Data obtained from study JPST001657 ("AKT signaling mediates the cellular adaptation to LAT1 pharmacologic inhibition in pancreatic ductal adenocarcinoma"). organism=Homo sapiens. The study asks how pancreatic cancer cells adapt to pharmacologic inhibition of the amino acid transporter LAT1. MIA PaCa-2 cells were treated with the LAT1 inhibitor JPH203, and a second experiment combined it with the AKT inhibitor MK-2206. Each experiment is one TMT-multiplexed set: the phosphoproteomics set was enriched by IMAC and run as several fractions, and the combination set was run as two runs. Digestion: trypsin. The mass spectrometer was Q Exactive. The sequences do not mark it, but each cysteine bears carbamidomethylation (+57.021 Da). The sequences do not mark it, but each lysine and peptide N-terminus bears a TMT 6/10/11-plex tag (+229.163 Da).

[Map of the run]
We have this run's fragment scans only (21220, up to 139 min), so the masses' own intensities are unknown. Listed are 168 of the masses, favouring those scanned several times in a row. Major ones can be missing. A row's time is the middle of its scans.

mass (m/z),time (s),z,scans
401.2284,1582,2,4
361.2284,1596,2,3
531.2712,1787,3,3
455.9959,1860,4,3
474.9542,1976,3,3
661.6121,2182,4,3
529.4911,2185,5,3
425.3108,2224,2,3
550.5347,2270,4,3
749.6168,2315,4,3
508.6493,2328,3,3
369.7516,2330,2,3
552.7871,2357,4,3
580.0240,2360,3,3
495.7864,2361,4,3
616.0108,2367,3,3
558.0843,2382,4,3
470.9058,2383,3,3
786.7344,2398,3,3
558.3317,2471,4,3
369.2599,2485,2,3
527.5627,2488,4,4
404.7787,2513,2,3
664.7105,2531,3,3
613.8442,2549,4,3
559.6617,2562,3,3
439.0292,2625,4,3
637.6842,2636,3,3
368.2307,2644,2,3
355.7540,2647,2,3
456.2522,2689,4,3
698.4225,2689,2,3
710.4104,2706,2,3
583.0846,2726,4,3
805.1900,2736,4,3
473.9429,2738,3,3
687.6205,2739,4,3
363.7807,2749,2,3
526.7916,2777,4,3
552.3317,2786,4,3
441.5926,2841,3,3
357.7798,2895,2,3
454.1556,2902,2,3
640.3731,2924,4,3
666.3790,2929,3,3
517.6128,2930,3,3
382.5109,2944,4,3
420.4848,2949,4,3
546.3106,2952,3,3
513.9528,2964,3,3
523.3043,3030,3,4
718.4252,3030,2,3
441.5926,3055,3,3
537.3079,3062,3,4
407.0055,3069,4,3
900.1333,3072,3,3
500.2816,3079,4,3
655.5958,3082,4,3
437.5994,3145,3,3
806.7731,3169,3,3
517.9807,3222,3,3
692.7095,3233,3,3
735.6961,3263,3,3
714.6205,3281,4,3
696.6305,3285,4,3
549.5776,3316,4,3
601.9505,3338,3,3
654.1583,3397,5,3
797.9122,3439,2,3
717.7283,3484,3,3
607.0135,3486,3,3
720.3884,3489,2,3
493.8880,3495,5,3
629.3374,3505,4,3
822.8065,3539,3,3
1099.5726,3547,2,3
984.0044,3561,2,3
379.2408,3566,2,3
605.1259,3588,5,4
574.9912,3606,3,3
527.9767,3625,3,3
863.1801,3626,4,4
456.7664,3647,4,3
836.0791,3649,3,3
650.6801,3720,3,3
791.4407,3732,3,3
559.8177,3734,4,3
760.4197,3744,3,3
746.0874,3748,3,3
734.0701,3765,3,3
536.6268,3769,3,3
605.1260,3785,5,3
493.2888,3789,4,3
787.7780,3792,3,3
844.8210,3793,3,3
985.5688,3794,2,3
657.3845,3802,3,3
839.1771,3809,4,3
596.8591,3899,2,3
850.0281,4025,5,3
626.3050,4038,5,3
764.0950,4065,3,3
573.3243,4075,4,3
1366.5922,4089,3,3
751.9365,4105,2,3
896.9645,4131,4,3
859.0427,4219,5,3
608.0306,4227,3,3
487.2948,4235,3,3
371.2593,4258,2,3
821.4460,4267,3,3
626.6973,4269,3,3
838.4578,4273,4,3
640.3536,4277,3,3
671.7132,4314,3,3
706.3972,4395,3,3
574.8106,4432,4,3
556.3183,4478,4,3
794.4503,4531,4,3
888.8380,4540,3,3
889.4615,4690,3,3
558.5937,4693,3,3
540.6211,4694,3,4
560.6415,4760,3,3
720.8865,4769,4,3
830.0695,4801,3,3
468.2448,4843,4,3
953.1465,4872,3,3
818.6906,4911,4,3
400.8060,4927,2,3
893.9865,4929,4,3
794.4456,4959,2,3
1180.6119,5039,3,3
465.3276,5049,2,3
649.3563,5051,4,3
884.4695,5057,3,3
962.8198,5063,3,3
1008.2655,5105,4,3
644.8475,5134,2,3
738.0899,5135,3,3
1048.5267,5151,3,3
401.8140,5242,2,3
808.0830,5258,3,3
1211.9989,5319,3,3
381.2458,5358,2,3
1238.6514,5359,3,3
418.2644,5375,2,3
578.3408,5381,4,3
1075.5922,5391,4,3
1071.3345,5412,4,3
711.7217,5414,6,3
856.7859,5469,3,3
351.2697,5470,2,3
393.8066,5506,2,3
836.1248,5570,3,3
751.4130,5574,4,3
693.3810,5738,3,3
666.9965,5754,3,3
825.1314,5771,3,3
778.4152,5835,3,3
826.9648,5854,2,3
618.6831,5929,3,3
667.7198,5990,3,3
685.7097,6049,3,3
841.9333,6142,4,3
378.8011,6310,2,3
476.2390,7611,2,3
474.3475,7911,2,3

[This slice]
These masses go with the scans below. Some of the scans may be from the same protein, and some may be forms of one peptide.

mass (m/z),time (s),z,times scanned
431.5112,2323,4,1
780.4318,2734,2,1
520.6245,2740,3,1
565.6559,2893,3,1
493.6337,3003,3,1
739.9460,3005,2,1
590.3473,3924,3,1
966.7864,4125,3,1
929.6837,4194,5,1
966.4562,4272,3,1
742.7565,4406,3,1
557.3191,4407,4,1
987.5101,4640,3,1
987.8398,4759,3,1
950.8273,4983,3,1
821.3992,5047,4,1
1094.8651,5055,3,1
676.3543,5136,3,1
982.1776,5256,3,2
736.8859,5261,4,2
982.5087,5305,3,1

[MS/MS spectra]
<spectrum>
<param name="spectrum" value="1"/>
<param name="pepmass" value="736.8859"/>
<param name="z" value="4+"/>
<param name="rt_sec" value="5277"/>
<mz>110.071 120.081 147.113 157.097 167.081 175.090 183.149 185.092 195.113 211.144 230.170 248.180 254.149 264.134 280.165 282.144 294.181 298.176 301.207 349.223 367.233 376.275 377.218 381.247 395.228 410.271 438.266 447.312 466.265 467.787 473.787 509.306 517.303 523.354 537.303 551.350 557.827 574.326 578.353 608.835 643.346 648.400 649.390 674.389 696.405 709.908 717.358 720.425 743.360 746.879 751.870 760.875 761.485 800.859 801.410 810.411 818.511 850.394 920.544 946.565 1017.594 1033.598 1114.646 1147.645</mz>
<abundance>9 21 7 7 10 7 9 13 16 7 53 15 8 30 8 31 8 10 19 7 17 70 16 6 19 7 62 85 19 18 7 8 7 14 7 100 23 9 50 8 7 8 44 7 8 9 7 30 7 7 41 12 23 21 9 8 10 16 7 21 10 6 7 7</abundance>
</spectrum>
Interpreted peaks:
* 376.28 = y1 +K
* 447.31 = y2 +A
* 578.35 = y3 +M
* 649.39 = y4 +A
* 720.43 = y5 +A
* 920.54 = y7 +SL
* 1017.59 = y8 +P
* 509.31 = y8^2
* 1114.65 = y9 +P
* 557.83 = y9^2
* 301.21 = b1 +A
* 438.27 = b2 +H
* 551.35 = b3 +L
* 648.40 = b4 +P
* 761.49 = b5 +L
* 381.25 = b5^2
* 818.51 = b6 +G
* 946.57 = b7 +Q
* 473.79 = b7^2
* 1033.60 = b8 +S
* 517.30 = b8^2
* 1147.65 = b9 +N
* 574.33 = b9^2
* 608.84 = b10-H3PO4^2
* 717.36 = b12-H3PO4^2
* 760.88 = b13-H3PO4^2
* 800.86 = b13-H2O^2
* 810.41 = b14-H3PO4^2
* 850.39 = b14-H2O^2
* 410.27 = a2
* 523.35 = a3
* 157.10 = PS-CO internal
* 167.08 = PS-H2O internal
* 183.15 = LP-CO internal
* 185.09 = PS internal
* 195.11 = PP internal
* 211.14 = LP internal
* 264.13 = PPS-H2O internal
* 280.17 = PSL-H2O internal
* 282.14 = PPS internal
* 298.18 = PSL internal
* 395.23 = LPPS internal
* 466.27 = PPSLA internal
* 537.30 = PPSLAA internal
* 110.07 = immonium H
* 230.17 = whole tag
Proposed peptide: AHLPLGQSNS(+79.97)CGSVLPPSLAAMAK (confident, 98%)

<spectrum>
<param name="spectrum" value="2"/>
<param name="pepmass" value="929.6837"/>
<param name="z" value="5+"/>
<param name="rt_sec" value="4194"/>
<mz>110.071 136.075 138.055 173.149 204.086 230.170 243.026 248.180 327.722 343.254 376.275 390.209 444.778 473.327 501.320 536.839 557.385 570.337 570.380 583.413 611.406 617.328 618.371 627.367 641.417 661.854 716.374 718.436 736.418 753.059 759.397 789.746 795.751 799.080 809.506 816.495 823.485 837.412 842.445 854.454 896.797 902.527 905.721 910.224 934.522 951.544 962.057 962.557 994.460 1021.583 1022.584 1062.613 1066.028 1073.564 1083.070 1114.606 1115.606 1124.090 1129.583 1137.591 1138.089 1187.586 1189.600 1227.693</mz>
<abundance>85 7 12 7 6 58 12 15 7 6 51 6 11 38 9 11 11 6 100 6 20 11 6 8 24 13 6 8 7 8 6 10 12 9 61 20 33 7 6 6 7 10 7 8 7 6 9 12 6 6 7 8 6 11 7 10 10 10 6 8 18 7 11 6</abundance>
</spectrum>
Interpreted peaks:
* 376.28 = y1 +K
* 473.33 = y2 +P
* 570.38 = y3 +P
* 641.42 = y4 +A
* 809.51 = y6 +PA
* 1021.58 = y8 +PD
* 718.44 = y10^2 +GK
* 816.50 = y12^2 +PV
* 962.06 = y14^2 +YQ
* 343.25 = b1 +L
* 1227.69 = y19-H2O^2
* 611.41 = PVGK internal
* 627.37 = GKPD internal
* 823.49 = PVGKPD internal
* 110.07 = immonium H
* 136.08 = immonium Y
* 230.17 = whole tag
* 962.56 = y14^2 M+1
* 1022.58 = y8 M+1
Proposed peptide: LS(+79.97)RGSIDREDGS(+79.97)LQGPIGNQHIYQPVGKPDPAAPPK with an M+2 precursor (unlikely, 35%); or LSRGS(+79.97)IDREDGS(+79.97)LQGPIGNQHIYQPVGKPDPAAPPK with an M+2 precursor (unlikely, 20%); or LS(+79.97)RGS(+79.97)IDREDGSLQGPIGNQHIYQPVGKPDPAAPPK with an M+2 precursor (unlikely, 20%)
The fragments leave the site open.

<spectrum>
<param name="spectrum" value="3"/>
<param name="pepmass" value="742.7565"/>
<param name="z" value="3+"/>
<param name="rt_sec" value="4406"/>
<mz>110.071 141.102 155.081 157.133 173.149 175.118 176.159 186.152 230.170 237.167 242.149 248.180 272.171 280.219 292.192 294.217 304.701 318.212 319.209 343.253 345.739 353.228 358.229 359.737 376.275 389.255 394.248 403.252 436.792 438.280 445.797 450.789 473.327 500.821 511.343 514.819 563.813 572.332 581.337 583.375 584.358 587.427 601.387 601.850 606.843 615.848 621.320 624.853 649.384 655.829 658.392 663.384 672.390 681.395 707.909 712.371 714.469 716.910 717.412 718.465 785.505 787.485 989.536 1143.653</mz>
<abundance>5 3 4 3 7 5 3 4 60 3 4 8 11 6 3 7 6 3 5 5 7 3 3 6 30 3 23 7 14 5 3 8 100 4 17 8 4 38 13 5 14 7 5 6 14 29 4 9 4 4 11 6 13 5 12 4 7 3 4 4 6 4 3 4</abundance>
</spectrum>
Interpreted peaks:
* 376.28 = y1 +K
* 473.33 = y2 +P
* 237.17 = y2^2
* 601.39 = y3 +Q
* 714.47 = y4 +L
* 785.51 = y5 +A
* 587.43 = b1 +K
* 294.22 = b1^2
* 718.47 = b2 +M
* 359.74 = b2^2
* 621.32 = b6^2
* 583.38 = y3-H2O
* 584.36 = y3-NH3
* 787.49 = b3-H3PO4
* 394.25 = b3-H3PO4^2
* 450.79 = b4-H3PO4^2
* 514.82 = b5-H3PO4^2
* 1143.65 = b6-H3PO4
* 572.33 = b6-H3PO4^2
* 615.85 = b7-H3PO4^2
* 655.83 = b7-H2O^2
* 672.39 = b8-H3PO4^2
* 712.37 = b8-H2O^2
* 707.91 = b9-H3PO4^2
* 242.15 = IQ internal
* 230.17 = whole tag
Proposed peptide: KMS(+79.97)IQDSLALQPK (confident, 99%)

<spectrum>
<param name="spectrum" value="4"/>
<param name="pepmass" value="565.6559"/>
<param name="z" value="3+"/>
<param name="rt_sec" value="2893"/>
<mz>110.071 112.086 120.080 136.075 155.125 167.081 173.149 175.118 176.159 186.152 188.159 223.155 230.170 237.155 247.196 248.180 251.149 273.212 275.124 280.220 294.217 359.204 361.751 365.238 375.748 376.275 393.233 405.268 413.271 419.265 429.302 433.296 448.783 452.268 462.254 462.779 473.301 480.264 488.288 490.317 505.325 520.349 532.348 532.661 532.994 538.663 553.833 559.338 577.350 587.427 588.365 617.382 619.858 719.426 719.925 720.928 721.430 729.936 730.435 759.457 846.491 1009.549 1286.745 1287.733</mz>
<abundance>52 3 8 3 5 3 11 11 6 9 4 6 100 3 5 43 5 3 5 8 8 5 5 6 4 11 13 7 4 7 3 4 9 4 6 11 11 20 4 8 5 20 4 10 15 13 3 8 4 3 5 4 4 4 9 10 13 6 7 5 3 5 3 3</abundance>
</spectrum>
Interpreted peaks:
* 376.28 = y1 +K
* 433.30 = y2 +G
* 490.32 = y3 +G
* 587.43 = b1 +K
* 294.22 = b1^2
* 375.75 = b2^2 +Y
* 419.27 = b3^2 +S
* 462.78 = b4^2 +S
* 559.34 = y4-H3PO4
* 759.46 = y6-H3PO4
* 846.49 = y7-H3PO4
* 1009.55 = y8-H3PO4
* 553.83 = b6-H3PO4^2
* 532.66 = precursor-H3PO4^3
* 136.08 = immonium Y
* 230.17 = whole tag
* 532.99 = precursor-H3PO4^3 M+1
Proposed peptide: KYSSLS(+79.97)GGK with an M+1 precursor (possible, 60%); or KYSS(+79.97)LSGGK with an M+1 precursor (unlikely, 35%)
The fragments leave the site open.

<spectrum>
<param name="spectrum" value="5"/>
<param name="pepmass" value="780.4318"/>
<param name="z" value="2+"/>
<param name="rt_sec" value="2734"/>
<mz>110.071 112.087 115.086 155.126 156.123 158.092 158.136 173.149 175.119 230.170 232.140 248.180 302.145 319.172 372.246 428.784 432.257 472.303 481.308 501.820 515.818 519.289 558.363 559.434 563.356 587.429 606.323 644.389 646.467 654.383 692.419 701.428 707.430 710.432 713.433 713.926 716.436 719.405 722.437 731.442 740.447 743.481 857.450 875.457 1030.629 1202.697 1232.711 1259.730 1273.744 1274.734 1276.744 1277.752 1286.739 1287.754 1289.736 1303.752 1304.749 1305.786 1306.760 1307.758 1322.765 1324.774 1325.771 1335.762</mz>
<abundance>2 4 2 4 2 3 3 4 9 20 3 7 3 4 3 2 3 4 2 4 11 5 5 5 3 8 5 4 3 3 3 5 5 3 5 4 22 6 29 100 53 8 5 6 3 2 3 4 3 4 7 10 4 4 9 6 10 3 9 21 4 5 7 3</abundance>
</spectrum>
Interpreted peaks:
* 175.12 = y1 +R
* 232.14 = y2 +G
* 319.17 = y3 +S
* 432.26 = y4 +I
* 519.29 = y5 +S
* 606.32 = y6 +S
* 719.41 = y7 +I
* 587.43 = b1 +K
* 158.09 = y1-NH3
* 302.15 = y3-NH3
* 875.46 = y9-H3PO4
* 743.48 = b3-H3PO4
* 472.30 = b5-H3PO4^2
* 1030.63 = b6-H3PO4
* 515.82 = b6-H3PO4^2
* 644.39 = b9-H3PO4^2
* 559.43 = a1
* 646.47 = a2
* 731.44 = precursor-H3PO4^2
* 112.09 = immonium R-NH3
* 230.17 = whole tag
Proposed peptide: KSS(+79.97)ISSISGR (likely, 70%); or KS(+79.97)SISSISGR (unlikely, 25%)
The fragments leave the site open.

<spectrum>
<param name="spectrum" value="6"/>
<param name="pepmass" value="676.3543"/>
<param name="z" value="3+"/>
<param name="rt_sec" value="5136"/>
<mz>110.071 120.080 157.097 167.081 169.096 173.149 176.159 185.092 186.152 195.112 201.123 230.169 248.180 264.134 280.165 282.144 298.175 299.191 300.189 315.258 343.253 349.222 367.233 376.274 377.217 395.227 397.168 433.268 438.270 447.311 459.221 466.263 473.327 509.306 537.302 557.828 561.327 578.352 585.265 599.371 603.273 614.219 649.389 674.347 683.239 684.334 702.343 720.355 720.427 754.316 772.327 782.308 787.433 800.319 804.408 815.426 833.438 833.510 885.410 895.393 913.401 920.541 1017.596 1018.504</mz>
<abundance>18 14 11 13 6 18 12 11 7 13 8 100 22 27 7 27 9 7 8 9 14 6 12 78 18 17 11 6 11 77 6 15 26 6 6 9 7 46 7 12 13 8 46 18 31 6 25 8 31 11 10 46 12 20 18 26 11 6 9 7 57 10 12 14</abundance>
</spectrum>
Relative to scan 1, this peptide measures about 917.47 Da lighter. The peaks in common include that scan's y2, y3, y4, y5, y7, y8, y8^2 and y9^2.
Interpreted peaks:
* 376.27 = y1 +K
* 447.31 = y2 +A
* 578.35 = y3 +M
* 649.39 = y4 +A
* 720.43 = y5 +A
* 833.51 = y6 +L
* 920.54 = y7 +S
* 1017.60 = y8 +P
* 509.31 = y8^2
* 557.83 = y9^2 +P
* 397.17 = b1 +S(+79.97)
* 614.22 = b3 +CG
* 800.32 = b5 +SV
* 913.40 = b6 +L
* 561.33 = y3-NH3
* 459.22 = b2-H3PO4
* 603.27 = b4-H3PO4
* 683.24 = b4-H2O
* 702.34 = b5-H3PO4
* 782.31 = b5-H2O
* 815.43 = b6-H3PO4
* 895.39 = b6-H2O
* 772.33 = a5
* 885.41 = a6
* 157.10 = PS-CO internal
* 167.08 = PS-H2O internal
* 185.09 = PS internal
* 195.11 = PP internal
* 201.12 = SL internal
* 264.13 = PPS-H2O internal
* 280.17 = PSL-H2O internal
* 282.14 = PPS internal
* 298.18 = PSL internal
* 300.19 = SVL internal
* 395.23 = LPPS internal
* 466.26 = PPSLA internal
* 537.30 = PPSLAA internal
* 230.17 = whole tag
Proposed peptide: S(+79.97)CGSVLPPSLAAMAK (confident, 99%)

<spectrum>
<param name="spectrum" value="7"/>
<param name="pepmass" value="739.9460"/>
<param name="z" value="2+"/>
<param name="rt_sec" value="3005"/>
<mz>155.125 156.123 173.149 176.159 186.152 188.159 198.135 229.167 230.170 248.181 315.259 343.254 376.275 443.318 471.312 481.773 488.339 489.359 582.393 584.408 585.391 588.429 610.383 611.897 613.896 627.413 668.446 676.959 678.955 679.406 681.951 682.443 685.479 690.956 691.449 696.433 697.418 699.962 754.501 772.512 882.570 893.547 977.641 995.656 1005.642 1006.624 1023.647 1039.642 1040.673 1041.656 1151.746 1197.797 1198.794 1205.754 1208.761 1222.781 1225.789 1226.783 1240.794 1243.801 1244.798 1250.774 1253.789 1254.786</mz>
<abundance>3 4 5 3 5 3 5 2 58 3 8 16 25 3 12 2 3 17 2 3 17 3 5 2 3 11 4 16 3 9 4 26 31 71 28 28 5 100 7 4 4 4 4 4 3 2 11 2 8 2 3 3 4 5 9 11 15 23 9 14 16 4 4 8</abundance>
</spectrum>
Interpreted peaks:
* 376.28 = y1 +K
* 489.36 = y2 +L
* 588.43 = y3 +V
* 685.48 = y4 +P
* 343.25 = b1 +L
* 471.31 = b2 +Q
* 627.41 = b3 +R
* 754.50 = y5-H3PO4
* 610.38 = b3-NH3
* 696.43 = b4-H3PO4
* 1005.64 = b7-H3PO4
* 315.26 = a1
* 443.32 = a2
* 690.96 = precursor-H3PO4^2
* 230.17 = whole tag
Proposed peptide: LQRS(+79.97)PVLK (confident, 99%)

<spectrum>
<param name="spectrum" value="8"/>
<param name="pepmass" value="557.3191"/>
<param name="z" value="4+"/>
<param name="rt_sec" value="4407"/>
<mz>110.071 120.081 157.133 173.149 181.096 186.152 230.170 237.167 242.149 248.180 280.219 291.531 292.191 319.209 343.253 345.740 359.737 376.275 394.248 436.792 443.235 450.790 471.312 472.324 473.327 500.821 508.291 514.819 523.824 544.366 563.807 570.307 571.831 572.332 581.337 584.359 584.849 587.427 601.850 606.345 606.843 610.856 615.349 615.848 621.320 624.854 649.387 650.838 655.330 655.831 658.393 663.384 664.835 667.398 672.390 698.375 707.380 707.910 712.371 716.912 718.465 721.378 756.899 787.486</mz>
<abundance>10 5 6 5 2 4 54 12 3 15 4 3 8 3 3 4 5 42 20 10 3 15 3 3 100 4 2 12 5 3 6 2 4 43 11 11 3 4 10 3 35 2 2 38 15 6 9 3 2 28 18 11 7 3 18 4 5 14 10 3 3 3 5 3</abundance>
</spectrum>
Same neutral mass as scan 3, in a different charge state and at about the same time. The peaks in common include that scan's b1, b2, b2^2, b6^2, y1, y2 and y2^2.
Interpreted peaks:
* 376.28 = y1 +K
* 473.33 = y2 +P
* 237.17 = y2^2
* 587.43 = b1 +K
* 718.47 = b2 +M
* 359.74 = b2^2
* 443.24 = b3^2 +S(+79.97)
* 563.81 = b5^2 +IQ
* 621.32 = b6^2 +D
* 664.84 = b7^2 +S
* 721.38 = b8^2 +L
* 756.90 = b9^2 +A
* 584.36 = y3-NH3
* 606.35 = y9-NH3^2
* 787.49 = b3-H3PO4
* 394.25 = b3-H3PO4^2
* 450.79 = b4-H3PO4^2
* 514.82 = b5-H3PO4^2
* 572.33 = b6-H3PO4^2
* 615.85 = b7-H3PO4^2
* 655.83 = b7-H2O^2
* 672.39 = b8-H3PO4^2
* 712.37 = b8-H2O^2
* 707.91 = b9-H3PO4^2
* 242.15 = IQ internal
* 230.17 = whole tag
Proposed peptide: KMS(+79.97)IQDSLALQPK (confident, 99%)

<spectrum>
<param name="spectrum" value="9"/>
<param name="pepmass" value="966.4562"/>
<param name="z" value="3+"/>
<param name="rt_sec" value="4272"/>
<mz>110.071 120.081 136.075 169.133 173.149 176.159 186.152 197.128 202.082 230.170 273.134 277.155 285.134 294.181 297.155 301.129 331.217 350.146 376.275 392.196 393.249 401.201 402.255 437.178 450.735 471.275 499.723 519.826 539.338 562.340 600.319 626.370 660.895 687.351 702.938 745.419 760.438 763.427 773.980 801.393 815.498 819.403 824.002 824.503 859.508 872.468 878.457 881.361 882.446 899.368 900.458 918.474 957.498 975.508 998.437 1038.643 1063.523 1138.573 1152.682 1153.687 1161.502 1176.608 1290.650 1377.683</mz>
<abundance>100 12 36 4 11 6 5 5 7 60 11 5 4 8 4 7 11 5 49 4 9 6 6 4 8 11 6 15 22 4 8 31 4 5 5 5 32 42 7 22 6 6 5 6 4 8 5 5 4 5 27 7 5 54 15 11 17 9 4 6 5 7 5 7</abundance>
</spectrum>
Interpreted peaks:
* 376.28 = y1 +K
* 539.34 = y2 +Y
* 626.37 = y3 +S
* 763.43 = y4 +H
* 878.46 = y5 +D
* 975.51 = y6 +P
* 1138.57 = y7 +Y
* 331.22 = b1 +T
* 402.26 = b2 +A
* 899.37 = b6
* 998.44 = b7 +V
* 1161.50 = b8 +Y
* 745.42 = y4-H2O
* 957.50 = y6-H2O
* 471.28 = b3-H3PO4
* 600.32 = b4-H3PO4
* 687.35 = b5-H3PO4
* 801.39 = b6-H3PO4
* 881.36 = b6-H2O
* 900.46 = b7-H3PO4
* 1063.52 = b8-H3PO4
* 1176.61 = b9-H3PO4
* 1290.65 = b10-H3PO4
* 1377.68 = b11-H3PO4
* 202.08 = SN internal
* 273.13 = HY-CO internal
* 277.16 = YL internal
* 285.13 = FH internal
* 301.13 = HY internal
* 350.15 = PDH internal
* 437.18 = PDHS internal
* 110.07 = immonium H
* 120.08 = immonium F
* 136.08 = immonium Y
* 230.17 = whole tag
Proposed peptide: TAS(+79.97)ESNVYLNSFHYPDHSYK (probable, 90%); or TASES(+79.97)NVYLNSFHYPDHSYK (unlikely, 5%)
The fragments leave the site open.

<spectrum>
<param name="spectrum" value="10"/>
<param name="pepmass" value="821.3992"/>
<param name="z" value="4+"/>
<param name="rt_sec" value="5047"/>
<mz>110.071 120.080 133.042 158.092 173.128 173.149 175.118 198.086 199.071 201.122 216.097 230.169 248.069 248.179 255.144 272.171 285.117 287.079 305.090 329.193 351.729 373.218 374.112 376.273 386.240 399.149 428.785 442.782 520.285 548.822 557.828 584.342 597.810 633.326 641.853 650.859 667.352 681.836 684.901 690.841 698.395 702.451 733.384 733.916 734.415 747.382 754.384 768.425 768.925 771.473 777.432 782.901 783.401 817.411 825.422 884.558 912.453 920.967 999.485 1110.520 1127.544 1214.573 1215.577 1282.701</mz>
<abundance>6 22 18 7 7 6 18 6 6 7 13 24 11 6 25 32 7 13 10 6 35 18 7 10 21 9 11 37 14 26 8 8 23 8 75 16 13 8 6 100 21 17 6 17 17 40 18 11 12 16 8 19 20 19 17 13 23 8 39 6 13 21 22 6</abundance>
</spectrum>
Interpreted peaks:
* 175.12 = y1 +R
* 272.17 = y2 +P
* 373.22 = y3 +T
* 520.29 = y4 +F
* 667.35 = y5 +F
* 754.38 = y6 +S
* 825.42 = y7 +A
* 912.45 = y8 +S
* 999.49 = y9 +S
* 1127.54 = y10 +Q
* 1214.57 = y11 +S
* 702.45 = b2 +KD
* 351.73 = b2^2
* 597.81 = b6^2
* 633.33 = b7^2 +A
* 690.84 = b8^2 +D
* 747.38 = b9^2 +L
* 782.90 = b10^2 +A
* 158.09 = y1-NH3
* 255.14 = y2-NH3
* 1110.52 = y10-NH3
* 771.47 = b3-H3PO4
* 386.24 = b3-H3PO4^2
* 884.56 = b4-H3PO4
* 442.78 = b4-H3PO4^2
* 548.82 = b6-H3PO4^2
* 584.34 = b7-H3PO4^2
* 1282.70 = b8-H3PO4
* 641.85 = b8-H3PO4^2
* 681.84 = b8-H2O^2
* 698.40 = b9-H3PO4^2
* 733.92 = b10-H3PO4^2
* 777.43 = b11-H3PO4^2
* 817.41 = b11-H2O^2
* 173.13 = SL-CO internal
* 198.09 = SQ-H2O internal
* 201.12 = SL internal
* 216.10 = SQ internal
* 248.07 = SC internal
* 287.08 = SCG-H2O internal
* 305.09 = SCG internal
* 399.15 = PDAD internal
* 120.08 = immonium F
* 133.04 = immonium C(cam)
* 230.17 = whole tag
* 734.42 = b10-H3PO4^2 M+1
* 783.40 = b10^2 M+1
* 1215.58 = y11 M+1
Proposed peptide: KDS(+79.97)LPDADLASCGSLSQSSASFFTPR (confident, 99%)

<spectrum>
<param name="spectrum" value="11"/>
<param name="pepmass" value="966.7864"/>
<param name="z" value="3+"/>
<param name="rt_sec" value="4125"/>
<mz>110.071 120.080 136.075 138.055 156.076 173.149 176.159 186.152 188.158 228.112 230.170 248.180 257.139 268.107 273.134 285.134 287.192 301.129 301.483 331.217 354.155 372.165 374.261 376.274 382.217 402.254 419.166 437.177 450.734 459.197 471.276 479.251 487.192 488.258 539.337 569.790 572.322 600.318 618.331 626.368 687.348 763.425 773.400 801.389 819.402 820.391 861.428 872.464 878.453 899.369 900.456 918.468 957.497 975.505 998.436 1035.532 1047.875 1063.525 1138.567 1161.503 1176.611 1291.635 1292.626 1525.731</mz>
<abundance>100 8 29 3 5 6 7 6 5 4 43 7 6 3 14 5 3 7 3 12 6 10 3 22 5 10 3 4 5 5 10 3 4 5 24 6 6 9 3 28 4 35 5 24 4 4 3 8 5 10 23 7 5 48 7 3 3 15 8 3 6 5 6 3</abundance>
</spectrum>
Interpreted peaks:
* 376.27 = y1 +K
* 539.34 = y2 +Y
* 626.37 = y3 +S
* 763.43 = y4 +H
* 382.22 = y4^2
* 878.45 = y5 +D
* 975.51 = y6 +P
* 488.26 = y6^2
* 1138.57 = y7 +Y
* 569.79 = y7^2
* 331.22 = b1 +T
* 402.25 = b2 +A
* 618.33 = b4 +SE
* 899.37 = b6 +S(+79.97)N
* 998.44 = b7 +V
* 1161.50 = b8 +Y
* 861.43 = y5-NH3
* 957.50 = y6-H2O
* 479.25 = y6-H2O^2
* 471.28 = b3-H2O
* 600.32 = b4-H2O
* 687.35 = b5-H3PO4
* 801.39 = b6-H3PO4
* 900.46 = b7-H3PO4
* 1063.53 = b8-H3PO4
* 1176.61 = b9-H3PO4
* 374.26 = a2
* 257.14 = FH-CO internal
* 273.13 = HY-CO internal
* 285.13 = FH internal
* 301.13 = HY internal
* 354.16 = SFH-H2O internal
* 372.17 = SFH internal
* 437.18 = PDHS internal
* 110.07 = immonium H
* 120.08 = immonium F
* 136.08 = immonium Y
* 230.17 = whole tag
Proposed peptide: TASES(+79.97)NVYLNSFHYPDHSYK with an M+1 precursor (possible, 60%); or TAS(+79.97)ESNVYLNSFHYPDHSYK with an M+1 precursor (possible, 40%)
The fragments leave the site open.

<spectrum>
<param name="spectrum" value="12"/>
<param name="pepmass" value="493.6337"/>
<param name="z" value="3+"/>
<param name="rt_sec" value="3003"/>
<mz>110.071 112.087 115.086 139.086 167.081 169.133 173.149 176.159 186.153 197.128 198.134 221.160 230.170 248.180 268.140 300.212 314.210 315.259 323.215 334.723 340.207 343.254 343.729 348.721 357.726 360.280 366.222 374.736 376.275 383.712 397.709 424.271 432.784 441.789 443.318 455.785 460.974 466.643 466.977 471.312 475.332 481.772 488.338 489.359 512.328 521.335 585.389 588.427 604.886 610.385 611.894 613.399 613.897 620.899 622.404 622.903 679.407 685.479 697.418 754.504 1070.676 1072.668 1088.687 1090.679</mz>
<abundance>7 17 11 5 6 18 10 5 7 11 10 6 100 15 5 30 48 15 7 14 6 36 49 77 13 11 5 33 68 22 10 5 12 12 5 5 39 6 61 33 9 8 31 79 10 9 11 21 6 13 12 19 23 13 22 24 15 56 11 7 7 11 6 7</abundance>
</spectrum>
The same neutral mass as scan 7, in a different charge state and at about the same time. Shared peaks include scan 7's b1, b2, y1, y2, y3 and y4.
Interpreted peaks:
* 376.28 = y1 +K
* 489.36 = y2 +L
* 588.43 = y3 +V
* 685.48 = y4 +P
* 343.25 = b1 +L
* 471.31 = b2 +Q
* 314.21 = b3^2 +R
* 397.71 = b4^2 +S(+79.97)
* 754.50 = y5-H3PO4
* 610.39 = b3-NH3
* 348.72 = b4-H3PO4^2
* 315.26 = a1
* 443.32 = a2
* 460.97 = precursor-H3PO4^3
* 112.09 = immonium R-NH3
* 230.17 = whole tag
Proposed peptide: LQRS(+79.97)PVLK (confident, 99%)

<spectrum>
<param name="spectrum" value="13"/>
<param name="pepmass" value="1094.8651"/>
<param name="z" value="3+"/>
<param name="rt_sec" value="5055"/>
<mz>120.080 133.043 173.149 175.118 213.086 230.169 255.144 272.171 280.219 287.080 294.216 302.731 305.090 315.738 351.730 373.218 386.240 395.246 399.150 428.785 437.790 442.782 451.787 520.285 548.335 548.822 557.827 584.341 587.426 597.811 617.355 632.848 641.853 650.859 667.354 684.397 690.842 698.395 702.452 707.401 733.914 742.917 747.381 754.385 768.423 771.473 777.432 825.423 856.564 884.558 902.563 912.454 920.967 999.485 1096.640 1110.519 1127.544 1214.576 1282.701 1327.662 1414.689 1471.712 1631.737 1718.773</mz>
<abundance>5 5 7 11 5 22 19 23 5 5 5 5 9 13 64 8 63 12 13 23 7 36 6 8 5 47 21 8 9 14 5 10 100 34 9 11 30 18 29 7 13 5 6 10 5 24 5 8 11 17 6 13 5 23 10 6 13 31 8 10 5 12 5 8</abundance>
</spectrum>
Same neutral mass as scan 10, at another charge and at about the same time. Recurring here: that scan's y4, y5, y6, y7, y8, y9, y10 and y11.
Interpreted peaks:
* 175.12 = y1 +R
* 272.17 = y2 +P
* 373.22 = y3 +T
* 520.29 = y4 +F
* 667.35 = y5 +F
* 754.39 = y6 +S
* 825.42 = y7 +A
* 912.45 = y8 +S
* 999.49 = y9 +S
* 1127.54 = y10 +Q
* 1214.58 = y11 +S
* 1327.66 = y12 +L
* 1414.69 = y13 +S
* 1471.71 = y14 +G
* 1631.74 = y15 +C
* 1718.77 = y16 +S
* 587.43 = b1 +K
* 294.22 = b1^2
* 702.45 = b2 +D
* 351.73 = b2^2
* 597.81 = b6^2
* 690.84 = b8^2 +AD
* 747.38 = b9^2 +L
* 255.14 = y2-NH3
* 1110.52 = y10-NH3
* 771.47 = b3-H3PO4
* 386.24 = b3-H3PO4^2
* 884.56 = b4-H3PO4
* 442.78 = b4-H3PO4^2
* 1096.64 = b6-H3PO4
* 548.82 = b6-H3PO4^2
* 584.34 = b7-H3PO4^2
* 1282.70 = b8-H3PO4
* 641.85 = b8-H3PO4^2
* 698.40 = b9-H3PO4^2
* 733.91 = b10-H3PO4^2
* 777.43 = b11-H3PO4^2
* 213.09 = PD internal
* 287.08 = SCG-H2O internal
* 305.09 = SCG internal
* 399.15 = PDAD internal
* 120.08 = immonium F
* 133.04 = immonium C(cam)
* 230.17 = whole tag
Proposed peptide: KDS(+79.97)LPDADLASCGSLSQSSASFFTPR (confident, 99%)

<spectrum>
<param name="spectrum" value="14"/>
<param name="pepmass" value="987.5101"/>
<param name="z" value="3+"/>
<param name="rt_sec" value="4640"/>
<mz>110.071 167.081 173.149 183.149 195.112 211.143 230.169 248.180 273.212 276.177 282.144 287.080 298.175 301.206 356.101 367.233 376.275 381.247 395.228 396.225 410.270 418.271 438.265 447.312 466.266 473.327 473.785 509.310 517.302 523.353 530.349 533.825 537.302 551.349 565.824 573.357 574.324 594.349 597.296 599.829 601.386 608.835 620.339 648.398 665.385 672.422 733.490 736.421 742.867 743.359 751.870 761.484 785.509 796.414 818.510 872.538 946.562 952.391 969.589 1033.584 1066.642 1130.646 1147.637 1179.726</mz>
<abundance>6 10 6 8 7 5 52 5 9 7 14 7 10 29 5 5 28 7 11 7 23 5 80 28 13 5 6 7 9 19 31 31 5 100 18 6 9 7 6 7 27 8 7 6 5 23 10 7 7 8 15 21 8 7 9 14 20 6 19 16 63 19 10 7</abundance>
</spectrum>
Compared with scan 1, this peptide measures about 15.99 Da heavier. The peaks in common include scan 1's b7, b7^2, b8, b8^2, b9, b9^2, y1 and y2. Shifted by that mass, divided by the ion's charge: scan 1's y3 to 594.35, y4 to 665.39, y5 to 736.42, y9 to 1130.65, y9^2 to 565.82.
Interpreted peaks:
* 376.28 = y1 +K
* 447.31 = y2 +A
* 594.35 = y3 +M(+15.99)
* 665.39 = y4 +A
* 736.42 = y5 +A
* 1130.65 = y9
* 565.82 = y9^2
* 301.21 = b1 +A
* 438.27 = b2 +H
* 551.35 = b3 +L
* 276.18 = b3^2
* 648.40 = b4 +P
* 761.48 = b5 +L
* 381.25 = b5^2
* 818.51 = b6 +G
* 946.56 = b7 +Q
* 473.79 = b7^2
* 1033.58 = b8 +S
* 517.30 = b8^2
* 1147.64 = b9 +N
* 574.32 = b9^2
* 530.35 = y3-CH4SO
* 601.39 = y4-CH4SO
* 672.42 = y5-CH4SO
* 785.51 = y6-CH4SO
* 872.54 = y7-CH4SO
* 969.59 = y8-CH4SO
* 1066.64 = y9-CH4SO
* 533.83 = y9-CH4SO^2
* 1179.73 = y10-CH4SO
* 608.84 = b10-H3PO4^2
* 273.21 = a1
* 410.27 = a2
* 523.35 = a3
* 733.49 = a5
* 183.15 = LP-CO internal
* 195.11 = PP internal
* 211.14 = LP internal
* 282.14 = PPS internal
* 298.18 = PSL internal
* 395.23 = LPPS internal
* 396.23 = PLGQ internal
* 466.27 = PPSLA internal
* 537.30 = PPSLAA internal
* 597.30 = PLGQSN internal
* 110.07 = immonium H
* 230.17 = whole tag
Proposed peptide: AHLPLGQSNS(+79.97)CGSVLPPSLAAM(+15.99)AK (probable, 90%); or AHLPLGQSNSCGS(+79.97)VLPPSLAAM(+15.99)AK (unlikely, 5%)
The fragments leave the site open.

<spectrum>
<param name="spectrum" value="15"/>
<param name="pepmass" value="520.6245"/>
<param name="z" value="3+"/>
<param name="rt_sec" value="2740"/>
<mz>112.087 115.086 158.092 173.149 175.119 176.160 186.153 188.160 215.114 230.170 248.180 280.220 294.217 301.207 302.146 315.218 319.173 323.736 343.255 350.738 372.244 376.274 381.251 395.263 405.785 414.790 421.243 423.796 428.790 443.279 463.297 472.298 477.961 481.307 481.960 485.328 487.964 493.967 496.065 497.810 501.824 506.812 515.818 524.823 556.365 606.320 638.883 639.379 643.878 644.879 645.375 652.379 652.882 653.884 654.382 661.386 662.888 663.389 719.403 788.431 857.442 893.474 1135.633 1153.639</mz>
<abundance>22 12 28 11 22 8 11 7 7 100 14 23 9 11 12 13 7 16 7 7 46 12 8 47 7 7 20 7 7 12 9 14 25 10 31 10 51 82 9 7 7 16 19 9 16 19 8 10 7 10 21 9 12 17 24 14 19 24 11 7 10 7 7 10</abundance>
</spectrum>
Interpreted peaks:
* 175.12 = y1 +R
* 319.17 = y3 +SG
* 606.32 = y6 +SSI
* 719.40 = y7 +I
* 294.22 = b1^2 +K
* 158.09 = y1-NH3
* 215.11 = y2-NH3
* 302.15 = y3-NH3
* 788.43 = y8-H3PO4
* 372.24 = b3-H3PO4^2
* 428.79 = b4-H3PO4^2
* 472.30 = b5-H3PO4^2
* 515.82 = b6-H3PO4^2
* 487.96 = precursor-H3PO4^3
* 112.09 = immonium R-NH3
* 230.17 = whole tag
Proposed peptide: KSS(+79.97)ISSISGR (probable, 95%); or KS(+79.97)SISSISGR (unlikely, 5%)
The fragments leave the site open.

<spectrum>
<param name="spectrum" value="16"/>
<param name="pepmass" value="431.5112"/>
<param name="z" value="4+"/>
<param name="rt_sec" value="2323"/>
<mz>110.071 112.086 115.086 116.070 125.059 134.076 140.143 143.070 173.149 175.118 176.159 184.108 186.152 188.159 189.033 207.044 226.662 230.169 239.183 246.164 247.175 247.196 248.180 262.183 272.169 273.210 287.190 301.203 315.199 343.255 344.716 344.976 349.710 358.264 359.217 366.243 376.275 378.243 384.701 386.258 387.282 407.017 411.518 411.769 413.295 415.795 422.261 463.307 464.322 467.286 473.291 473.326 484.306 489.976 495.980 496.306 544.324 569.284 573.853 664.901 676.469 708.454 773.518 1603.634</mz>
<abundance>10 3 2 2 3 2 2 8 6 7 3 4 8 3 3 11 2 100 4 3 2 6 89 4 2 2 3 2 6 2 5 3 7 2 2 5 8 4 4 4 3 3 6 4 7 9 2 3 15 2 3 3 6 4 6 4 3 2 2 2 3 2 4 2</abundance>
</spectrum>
Interpreted peaks:
* 376.28 = y1 +K
* 415.80 = y3^2 +PK
* 464.32 = y4^2 +P
* 287.19 = b1 +G
* 386.26 = b2 +V
* 473.29 = b3 +S
* 315.20 = b4^2 +R
* 349.71 = b5-H3PO4^2
* 358.26 = a2
* 407.02 = precursor-H3PO4^4
* 112.09 = immonium R-NH3
* 230.17 = whole tag
Proposed peptide: GVSRS(+79.97)PPKK (probable, 90%)

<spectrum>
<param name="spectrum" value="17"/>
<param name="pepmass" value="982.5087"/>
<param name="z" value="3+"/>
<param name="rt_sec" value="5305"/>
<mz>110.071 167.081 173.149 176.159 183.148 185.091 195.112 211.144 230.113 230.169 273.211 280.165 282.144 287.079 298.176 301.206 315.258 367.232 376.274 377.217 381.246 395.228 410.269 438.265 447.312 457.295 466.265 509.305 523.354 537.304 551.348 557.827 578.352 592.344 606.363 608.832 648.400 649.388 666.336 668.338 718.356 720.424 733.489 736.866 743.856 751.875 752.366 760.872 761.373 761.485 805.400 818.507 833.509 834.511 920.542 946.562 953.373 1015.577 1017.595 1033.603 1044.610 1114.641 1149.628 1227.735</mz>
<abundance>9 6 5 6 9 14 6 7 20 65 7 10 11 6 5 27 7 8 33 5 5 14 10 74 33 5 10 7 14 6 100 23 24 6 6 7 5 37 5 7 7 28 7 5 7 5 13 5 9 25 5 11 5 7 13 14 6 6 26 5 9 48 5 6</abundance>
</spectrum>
Interpreted peaks:
* 376.27 = y1 +K
* 447.31 = y2 +A
* 578.35 = y3 +M
* 649.39 = y4 +A
* 720.42 = y5 +A
* 833.51 = y6 +L
* 920.54 = y7 +S
* 1017.60 = y8 +P
* 509.31 = y8^2
* 1114.64 = y9 +P
* 557.83 = y9^2
* 1227.74 = y10 +L
* 301.21 = b1 +A
* 438.27 = b2 +H
* 551.35 = b3 +L
* 648.40 = b4 +P
* 761.49 = b5 +L
* 381.25 = b5^2
* 818.51 = b6 +G
* 946.56 = b7 +Q
* 1033.60 = b8 +S
* 1015.58 = b8-H2O
* 608.83 = b10-H3PO4^2
* 760.87 = b13-H3PO4^2
* 273.21 = a1
* 410.27 = a2
* 523.35 = a3
* 733.49 = a5
* 167.08 = PS-H2O internal
* 183.15 = LP-CO internal
* 185.09 = PS internal
* 195.11 = PP internal
* 211.14 = LP internal
* 280.17 = PSL-H2O internal
* 282.14 = PPS internal
* 298.18 = PSL internal
* 395.23 = LPPS internal
* 466.27 = PPSLA internal
* 537.30 = PPSLAA internal
* 110.07 = immonium H
* 230.17 = whole tag
* 761.37 = b13-H3PO4^2 M+1
* 834.51 = y6 M+1
Proposed peptide: AHLPLGQSNS(+79.97)CGSVLPPSLAAMAK with an M+1 precursor (likely, 80%); or AHLPLGQS(+79.97)NSCGSVLPPSLAAMAK with an M+1 precursor (unlikely, 10%); or AHLPLGQSNSCGS(+79.97)VLPPSLAAMAK with an M+1 precursor (unlikely, 5%)
The fragments leave the site open.

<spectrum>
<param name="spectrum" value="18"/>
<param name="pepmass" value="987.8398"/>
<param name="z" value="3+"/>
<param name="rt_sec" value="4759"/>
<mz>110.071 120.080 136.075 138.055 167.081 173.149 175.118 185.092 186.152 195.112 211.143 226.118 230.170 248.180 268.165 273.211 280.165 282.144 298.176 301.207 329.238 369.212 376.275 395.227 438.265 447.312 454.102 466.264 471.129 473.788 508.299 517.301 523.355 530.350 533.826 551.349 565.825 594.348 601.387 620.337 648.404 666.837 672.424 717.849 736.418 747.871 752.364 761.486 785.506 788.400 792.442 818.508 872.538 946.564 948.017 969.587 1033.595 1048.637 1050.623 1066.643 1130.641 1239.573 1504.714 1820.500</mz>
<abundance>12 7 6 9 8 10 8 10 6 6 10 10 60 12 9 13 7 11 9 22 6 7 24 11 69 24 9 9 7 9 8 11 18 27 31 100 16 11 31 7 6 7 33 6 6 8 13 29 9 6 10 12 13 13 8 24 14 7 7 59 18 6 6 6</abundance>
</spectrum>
Interpreted peaks:
* 376.28 = y1 +K
* 447.31 = y2 +A
* 594.35 = y3 +M(+15.99)
* 736.42 = y5 +AA
* 1033.60 = y8 +PSL
* 517.30 = y8^2
* 1130.64 = y9 +P
* 565.83 = y9^2
* 301.21 = b1 +A
* 438.27 = b2 +H
* 551.35 = b3 +L
* 648.40 = b4 +P
* 761.49 = b5 +L
* 818.51 = b6 +G
* 946.56 = b7 +Q
* 473.79 = b7^2
* 530.35 = y3-CH4SO
* 601.39 = y4-CH4SO
* 672.42 = y5-CH4SO
* 785.51 = y6-CH4SO
* 872.54 = y7-CH4SO
* 969.59 = y8-CH4SO
* 1066.64 = y9-CH4SO
* 533.83 = y9-CH4SO^2
* 508.30 = b8-H3PO4^2
* 273.21 = a1
* 523.36 = a3
* 167.08 = PS-H2O internal
* 185.09 = PS internal
* 195.11 = PP internal
* 211.14 = LP internal
* 268.17 = PLG internal
* 280.17 = PSL-H2O internal
* 282.14 = PPS internal
* 298.18 = PSL internal
* 369.21 = PSLA internal
* 395.23 = LPPS internal
* 466.26 = PPSLA internal
* 110.07 = immonium H
* 230.17 = whole tag
Proposed peptide: AHLPLGQS(+79.97)NSCGSVLPPSLAAM(+15.99)AK with an M+1 precursor (likely, 70%); or AHLPLGQSN(+0.98)S(+79.97)CGSVLPPSLAAM(+15.99)AK (unlikely, 15%); or AHLPLGQSNSCGS(+79.97)VLPPSLAAM(+15.99)AK with an M+1 precursor (unlikely, 5%); or AHLPLGQSNS(+79.97)CGSVLPPSLAAM(+15.99)AK with an M+1 precursor (unlikely, 5%)

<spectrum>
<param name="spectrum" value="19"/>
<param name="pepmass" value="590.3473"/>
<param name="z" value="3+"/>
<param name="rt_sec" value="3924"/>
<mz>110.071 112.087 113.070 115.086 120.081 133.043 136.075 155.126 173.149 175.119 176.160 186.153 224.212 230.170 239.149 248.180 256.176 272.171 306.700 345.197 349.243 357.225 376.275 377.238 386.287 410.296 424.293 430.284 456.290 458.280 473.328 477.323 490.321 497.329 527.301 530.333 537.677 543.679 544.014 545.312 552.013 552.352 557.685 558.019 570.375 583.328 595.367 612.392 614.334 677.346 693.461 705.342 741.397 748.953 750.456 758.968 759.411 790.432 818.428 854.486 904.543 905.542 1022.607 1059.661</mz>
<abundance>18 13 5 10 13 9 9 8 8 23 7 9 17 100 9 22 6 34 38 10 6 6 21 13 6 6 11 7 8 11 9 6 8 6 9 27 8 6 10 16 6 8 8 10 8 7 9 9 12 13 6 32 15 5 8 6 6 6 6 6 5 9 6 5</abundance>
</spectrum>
Interpreted peaks:
* 175.12 = y1 +R
* 377.24 = b1 +F
* 490.32 = b2 +L
* 424.29 = b3^2 +K
* 1059.66 = b5 +PD
* 530.33 = b5^2
* 357.23 = y3-H3PO4
* 612.39 = y5-H3PO4
* 306.70 = y5-H3PO4^2
* 349.24 = a1
* 557.69 = precursor-H3PO4^3
* 112.09 = immonium R-NH3
* 120.08 = immonium F
* 230.17 = whole tag
* 558.02 = precursor-H3PO4^3 M+1
Proposed peptide: FLKPDVRLS(+79.97)R (confident, 99%)

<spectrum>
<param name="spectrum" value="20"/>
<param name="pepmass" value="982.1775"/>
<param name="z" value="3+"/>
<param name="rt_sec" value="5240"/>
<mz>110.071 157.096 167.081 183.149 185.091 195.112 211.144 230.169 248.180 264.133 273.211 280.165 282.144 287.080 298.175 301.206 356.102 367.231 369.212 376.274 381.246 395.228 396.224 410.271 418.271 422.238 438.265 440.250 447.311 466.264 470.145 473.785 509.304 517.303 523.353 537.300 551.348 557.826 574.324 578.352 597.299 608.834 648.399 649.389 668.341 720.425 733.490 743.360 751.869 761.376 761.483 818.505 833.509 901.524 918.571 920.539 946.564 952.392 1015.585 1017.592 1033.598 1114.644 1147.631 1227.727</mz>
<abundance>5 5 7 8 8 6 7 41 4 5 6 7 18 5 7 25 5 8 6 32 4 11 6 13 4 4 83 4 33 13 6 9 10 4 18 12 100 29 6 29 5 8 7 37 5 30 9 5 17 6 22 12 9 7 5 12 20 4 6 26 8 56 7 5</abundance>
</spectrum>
Same neutral mass as scan 1, in a different charge state. Recurring here: that scan's y3, y4, y5, y7, y8, y8^2, y9 and y9^2.
Interpreted peaks:
* 376.27 = y1 +K
* 447.31 = y2 +A
* 578.35 = y3 +M
* 649.39 = y4 +A
* 720.43 = y5 +A
* 833.51 = y6 +L
* 920.54 = y7 +S
* 1017.59 = y8 +P
* 509.30 = y8^2
* 1114.64 = y9 +P
* 557.83 = y9^2
* 1227.73 = y10 +L
* 301.21 = b1 +A
* 438.27 = b2 +H
* 551.35 = b3 +L
* 648.40 = b4 +P
* 761.48 = b5 +L
* 381.25 = b5^2
* 818.51 = b6 +G
* 946.56 = b7 +Q
* 473.79 = b7^2
* 1033.60 = b8 +S
* 517.30 = b8^2
* 1147.63 = b9 +N
* 574.32 = b9^2
* 1015.59 = b8-H2O
* 608.83 = b10-H3PO4^2
* 273.21 = a1
* 410.27 = a2
* 523.35 = a3
* 733.49 = a5
* 918.57 = a7
* 157.10 = PS-CO internal
* 167.08 = PS-H2O internal
* 183.15 = LP-CO internal
* 185.09 = PS internal
* 195.11 = PP internal
* 211.14 = LP internal
* 264.13 = PPS-H2O internal
* 280.17 = PSL-H2O internal
* 282.14 = PPS internal
* 298.18 = PSL internal
* 369.21 = PSLA internal
* 395.23 = LPPS internal
* 396.22 = PLGQ internal
* 440.25 = PSLAA internal
* 466.26 = PPSLA internal
* 537.30 = PPSLAA internal
* 597.30 = PLGQSN internal
* 110.07 = immonium H
* 230.17 = whole tag
Proposed peptide: AHLPLGQSNS(+79.97)CGSVLPPSLAAMAK (probable, 90%); or AHLPLGQSNSCGS(+79.97)VLPPSLAAMAK (unlikely, 5%)
The fragments leave the site open.

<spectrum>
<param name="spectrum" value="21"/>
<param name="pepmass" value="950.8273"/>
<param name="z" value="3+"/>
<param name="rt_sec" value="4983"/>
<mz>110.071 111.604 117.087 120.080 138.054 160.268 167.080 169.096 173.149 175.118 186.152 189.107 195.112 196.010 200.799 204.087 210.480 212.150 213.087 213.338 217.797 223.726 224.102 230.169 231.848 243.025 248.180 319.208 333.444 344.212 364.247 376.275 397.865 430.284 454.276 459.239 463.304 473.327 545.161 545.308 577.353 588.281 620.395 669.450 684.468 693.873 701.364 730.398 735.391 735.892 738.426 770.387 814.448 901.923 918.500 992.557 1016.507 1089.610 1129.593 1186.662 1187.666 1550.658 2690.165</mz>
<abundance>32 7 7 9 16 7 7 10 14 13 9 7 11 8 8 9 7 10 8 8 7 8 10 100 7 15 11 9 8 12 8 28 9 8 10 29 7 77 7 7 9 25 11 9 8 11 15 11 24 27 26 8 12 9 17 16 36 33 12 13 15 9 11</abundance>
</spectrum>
Interpreted peaks:
* 376.28 = y1 +K
* 473.33 = y2 +P
* 620.40 = y3 +F
* 992.56 = y7
* 1089.61 = y8 +P
* 545.31 = y8^2
* 1186.66 = y9 +P
* 344.21 = b1 +N
* 459.24 = b2 +D
* 588.28 = b3 +E
* 701.36 = b4 +L
* 814.45 = b5 +L
* 1016.51 = b7 +SD
* 1129.59 = b8 +L
* 693.87 = b10^2 +TR
* 735.39 = b11-H3PO4^2
* 120.08 = immonium F
* 230.17 = whole tag
* 735.89 = b11-H3PO4^2 M+1
* 1187.67 = y9 M+1
Proposed peptide: NDELLSDLTRT(+79.97)PPPPSSTFPK (confident, 98%)

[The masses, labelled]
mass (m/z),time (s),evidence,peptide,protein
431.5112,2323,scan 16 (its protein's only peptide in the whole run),GVSRS(+79.97)PPKK,SNIP1 (rests on one peptide)
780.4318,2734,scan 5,KSS(+79.97)ISSISGR (site uncertain),PHLDB2
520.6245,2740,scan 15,KSS(+79.97)ISSISGR (site uncertain),PHLDB2
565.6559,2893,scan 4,KYSSLS(+79.97)GGK with an M+1 precursor (site uncertain),PHLDB2
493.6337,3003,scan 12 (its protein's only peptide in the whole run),LQRS(+79.97)PVLK,CARMIL2 (rests on one peptide)
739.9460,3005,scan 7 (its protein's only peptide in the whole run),LQRS(+79.97)PVLK,CARMIL2 (rests on one peptide)
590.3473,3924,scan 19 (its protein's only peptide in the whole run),FLKPDVRLS(+79.97)R,PTK2 (rests on one peptide)
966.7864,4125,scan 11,TASES(+79.97)NVYLNSFHYPDHSYK with an M+1 precursor (site uncertain),PHLDB2
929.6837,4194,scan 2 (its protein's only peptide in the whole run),LS(+79.97)RGSIDREDGS(+79.97)LQGPIGNQHIYQPVGKPDPAAPPK with an M+2 precursor (only a guess),"PTK2, if the peptide is right (rests on one peptide)"
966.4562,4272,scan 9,TAS(+79.97)ESNVYLNSFHYPDHSYK (site uncertain),PHLDB2
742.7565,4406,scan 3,KMS(+79.97)IQDSLALQPK,PHLDB2
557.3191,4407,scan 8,KMS(+79.97)IQDSLALQPK,PHLDB2
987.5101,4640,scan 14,AHLPLGQSNS(+79.97)CGSVLPPSLAAM(+15.99)AK (site uncertain),PHLDB2
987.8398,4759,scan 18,AHLPLGQS(+79.97)NSCGSVLPPSLAAM(+15.99)AK with an M+1 precursor (modification uncertain),PHLDB2
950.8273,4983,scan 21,NDELLSDLTRT(+79.97)PPPPSSTFPK,PHLDB2
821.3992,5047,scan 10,KDS(+79.97)LPDADLASCGSLSQSSASFFTPR,PHLDB2
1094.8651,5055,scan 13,KDS(+79.97)LPDADLASCGSLSQSSASFFTPR,PHLDB2
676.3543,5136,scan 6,S(+79.97)CGSVLPPSLAAMAK,PHLDB2
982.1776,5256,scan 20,AHLPLGQSNS(+79.97)CGSVLPPSLAAMAK (site uncertain),PHLDB2
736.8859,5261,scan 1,AHLPLGQSNS(+79.97)CGSVLPPSLAAMAK,PHLDB2
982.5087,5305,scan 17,AHLPLGQSNS(+79.97)CGSVLPPSLAAMAK with an M+1 precursor (site uncertain),PHLDB2

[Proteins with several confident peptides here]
- Scans 1, 3, 4, 5, 6, 8, 9, 10, 11, 13, 14, 15, 17, 18, 20 and 21: 8 peptides of Pleckstrin homology-like domain family B member 2 (PHLDB2, Q86SQ0). These scans cover residues 210-222, 413-422, 511-536, 540-560, 810-818, 925-948 and 978-997 of its 1253 residues.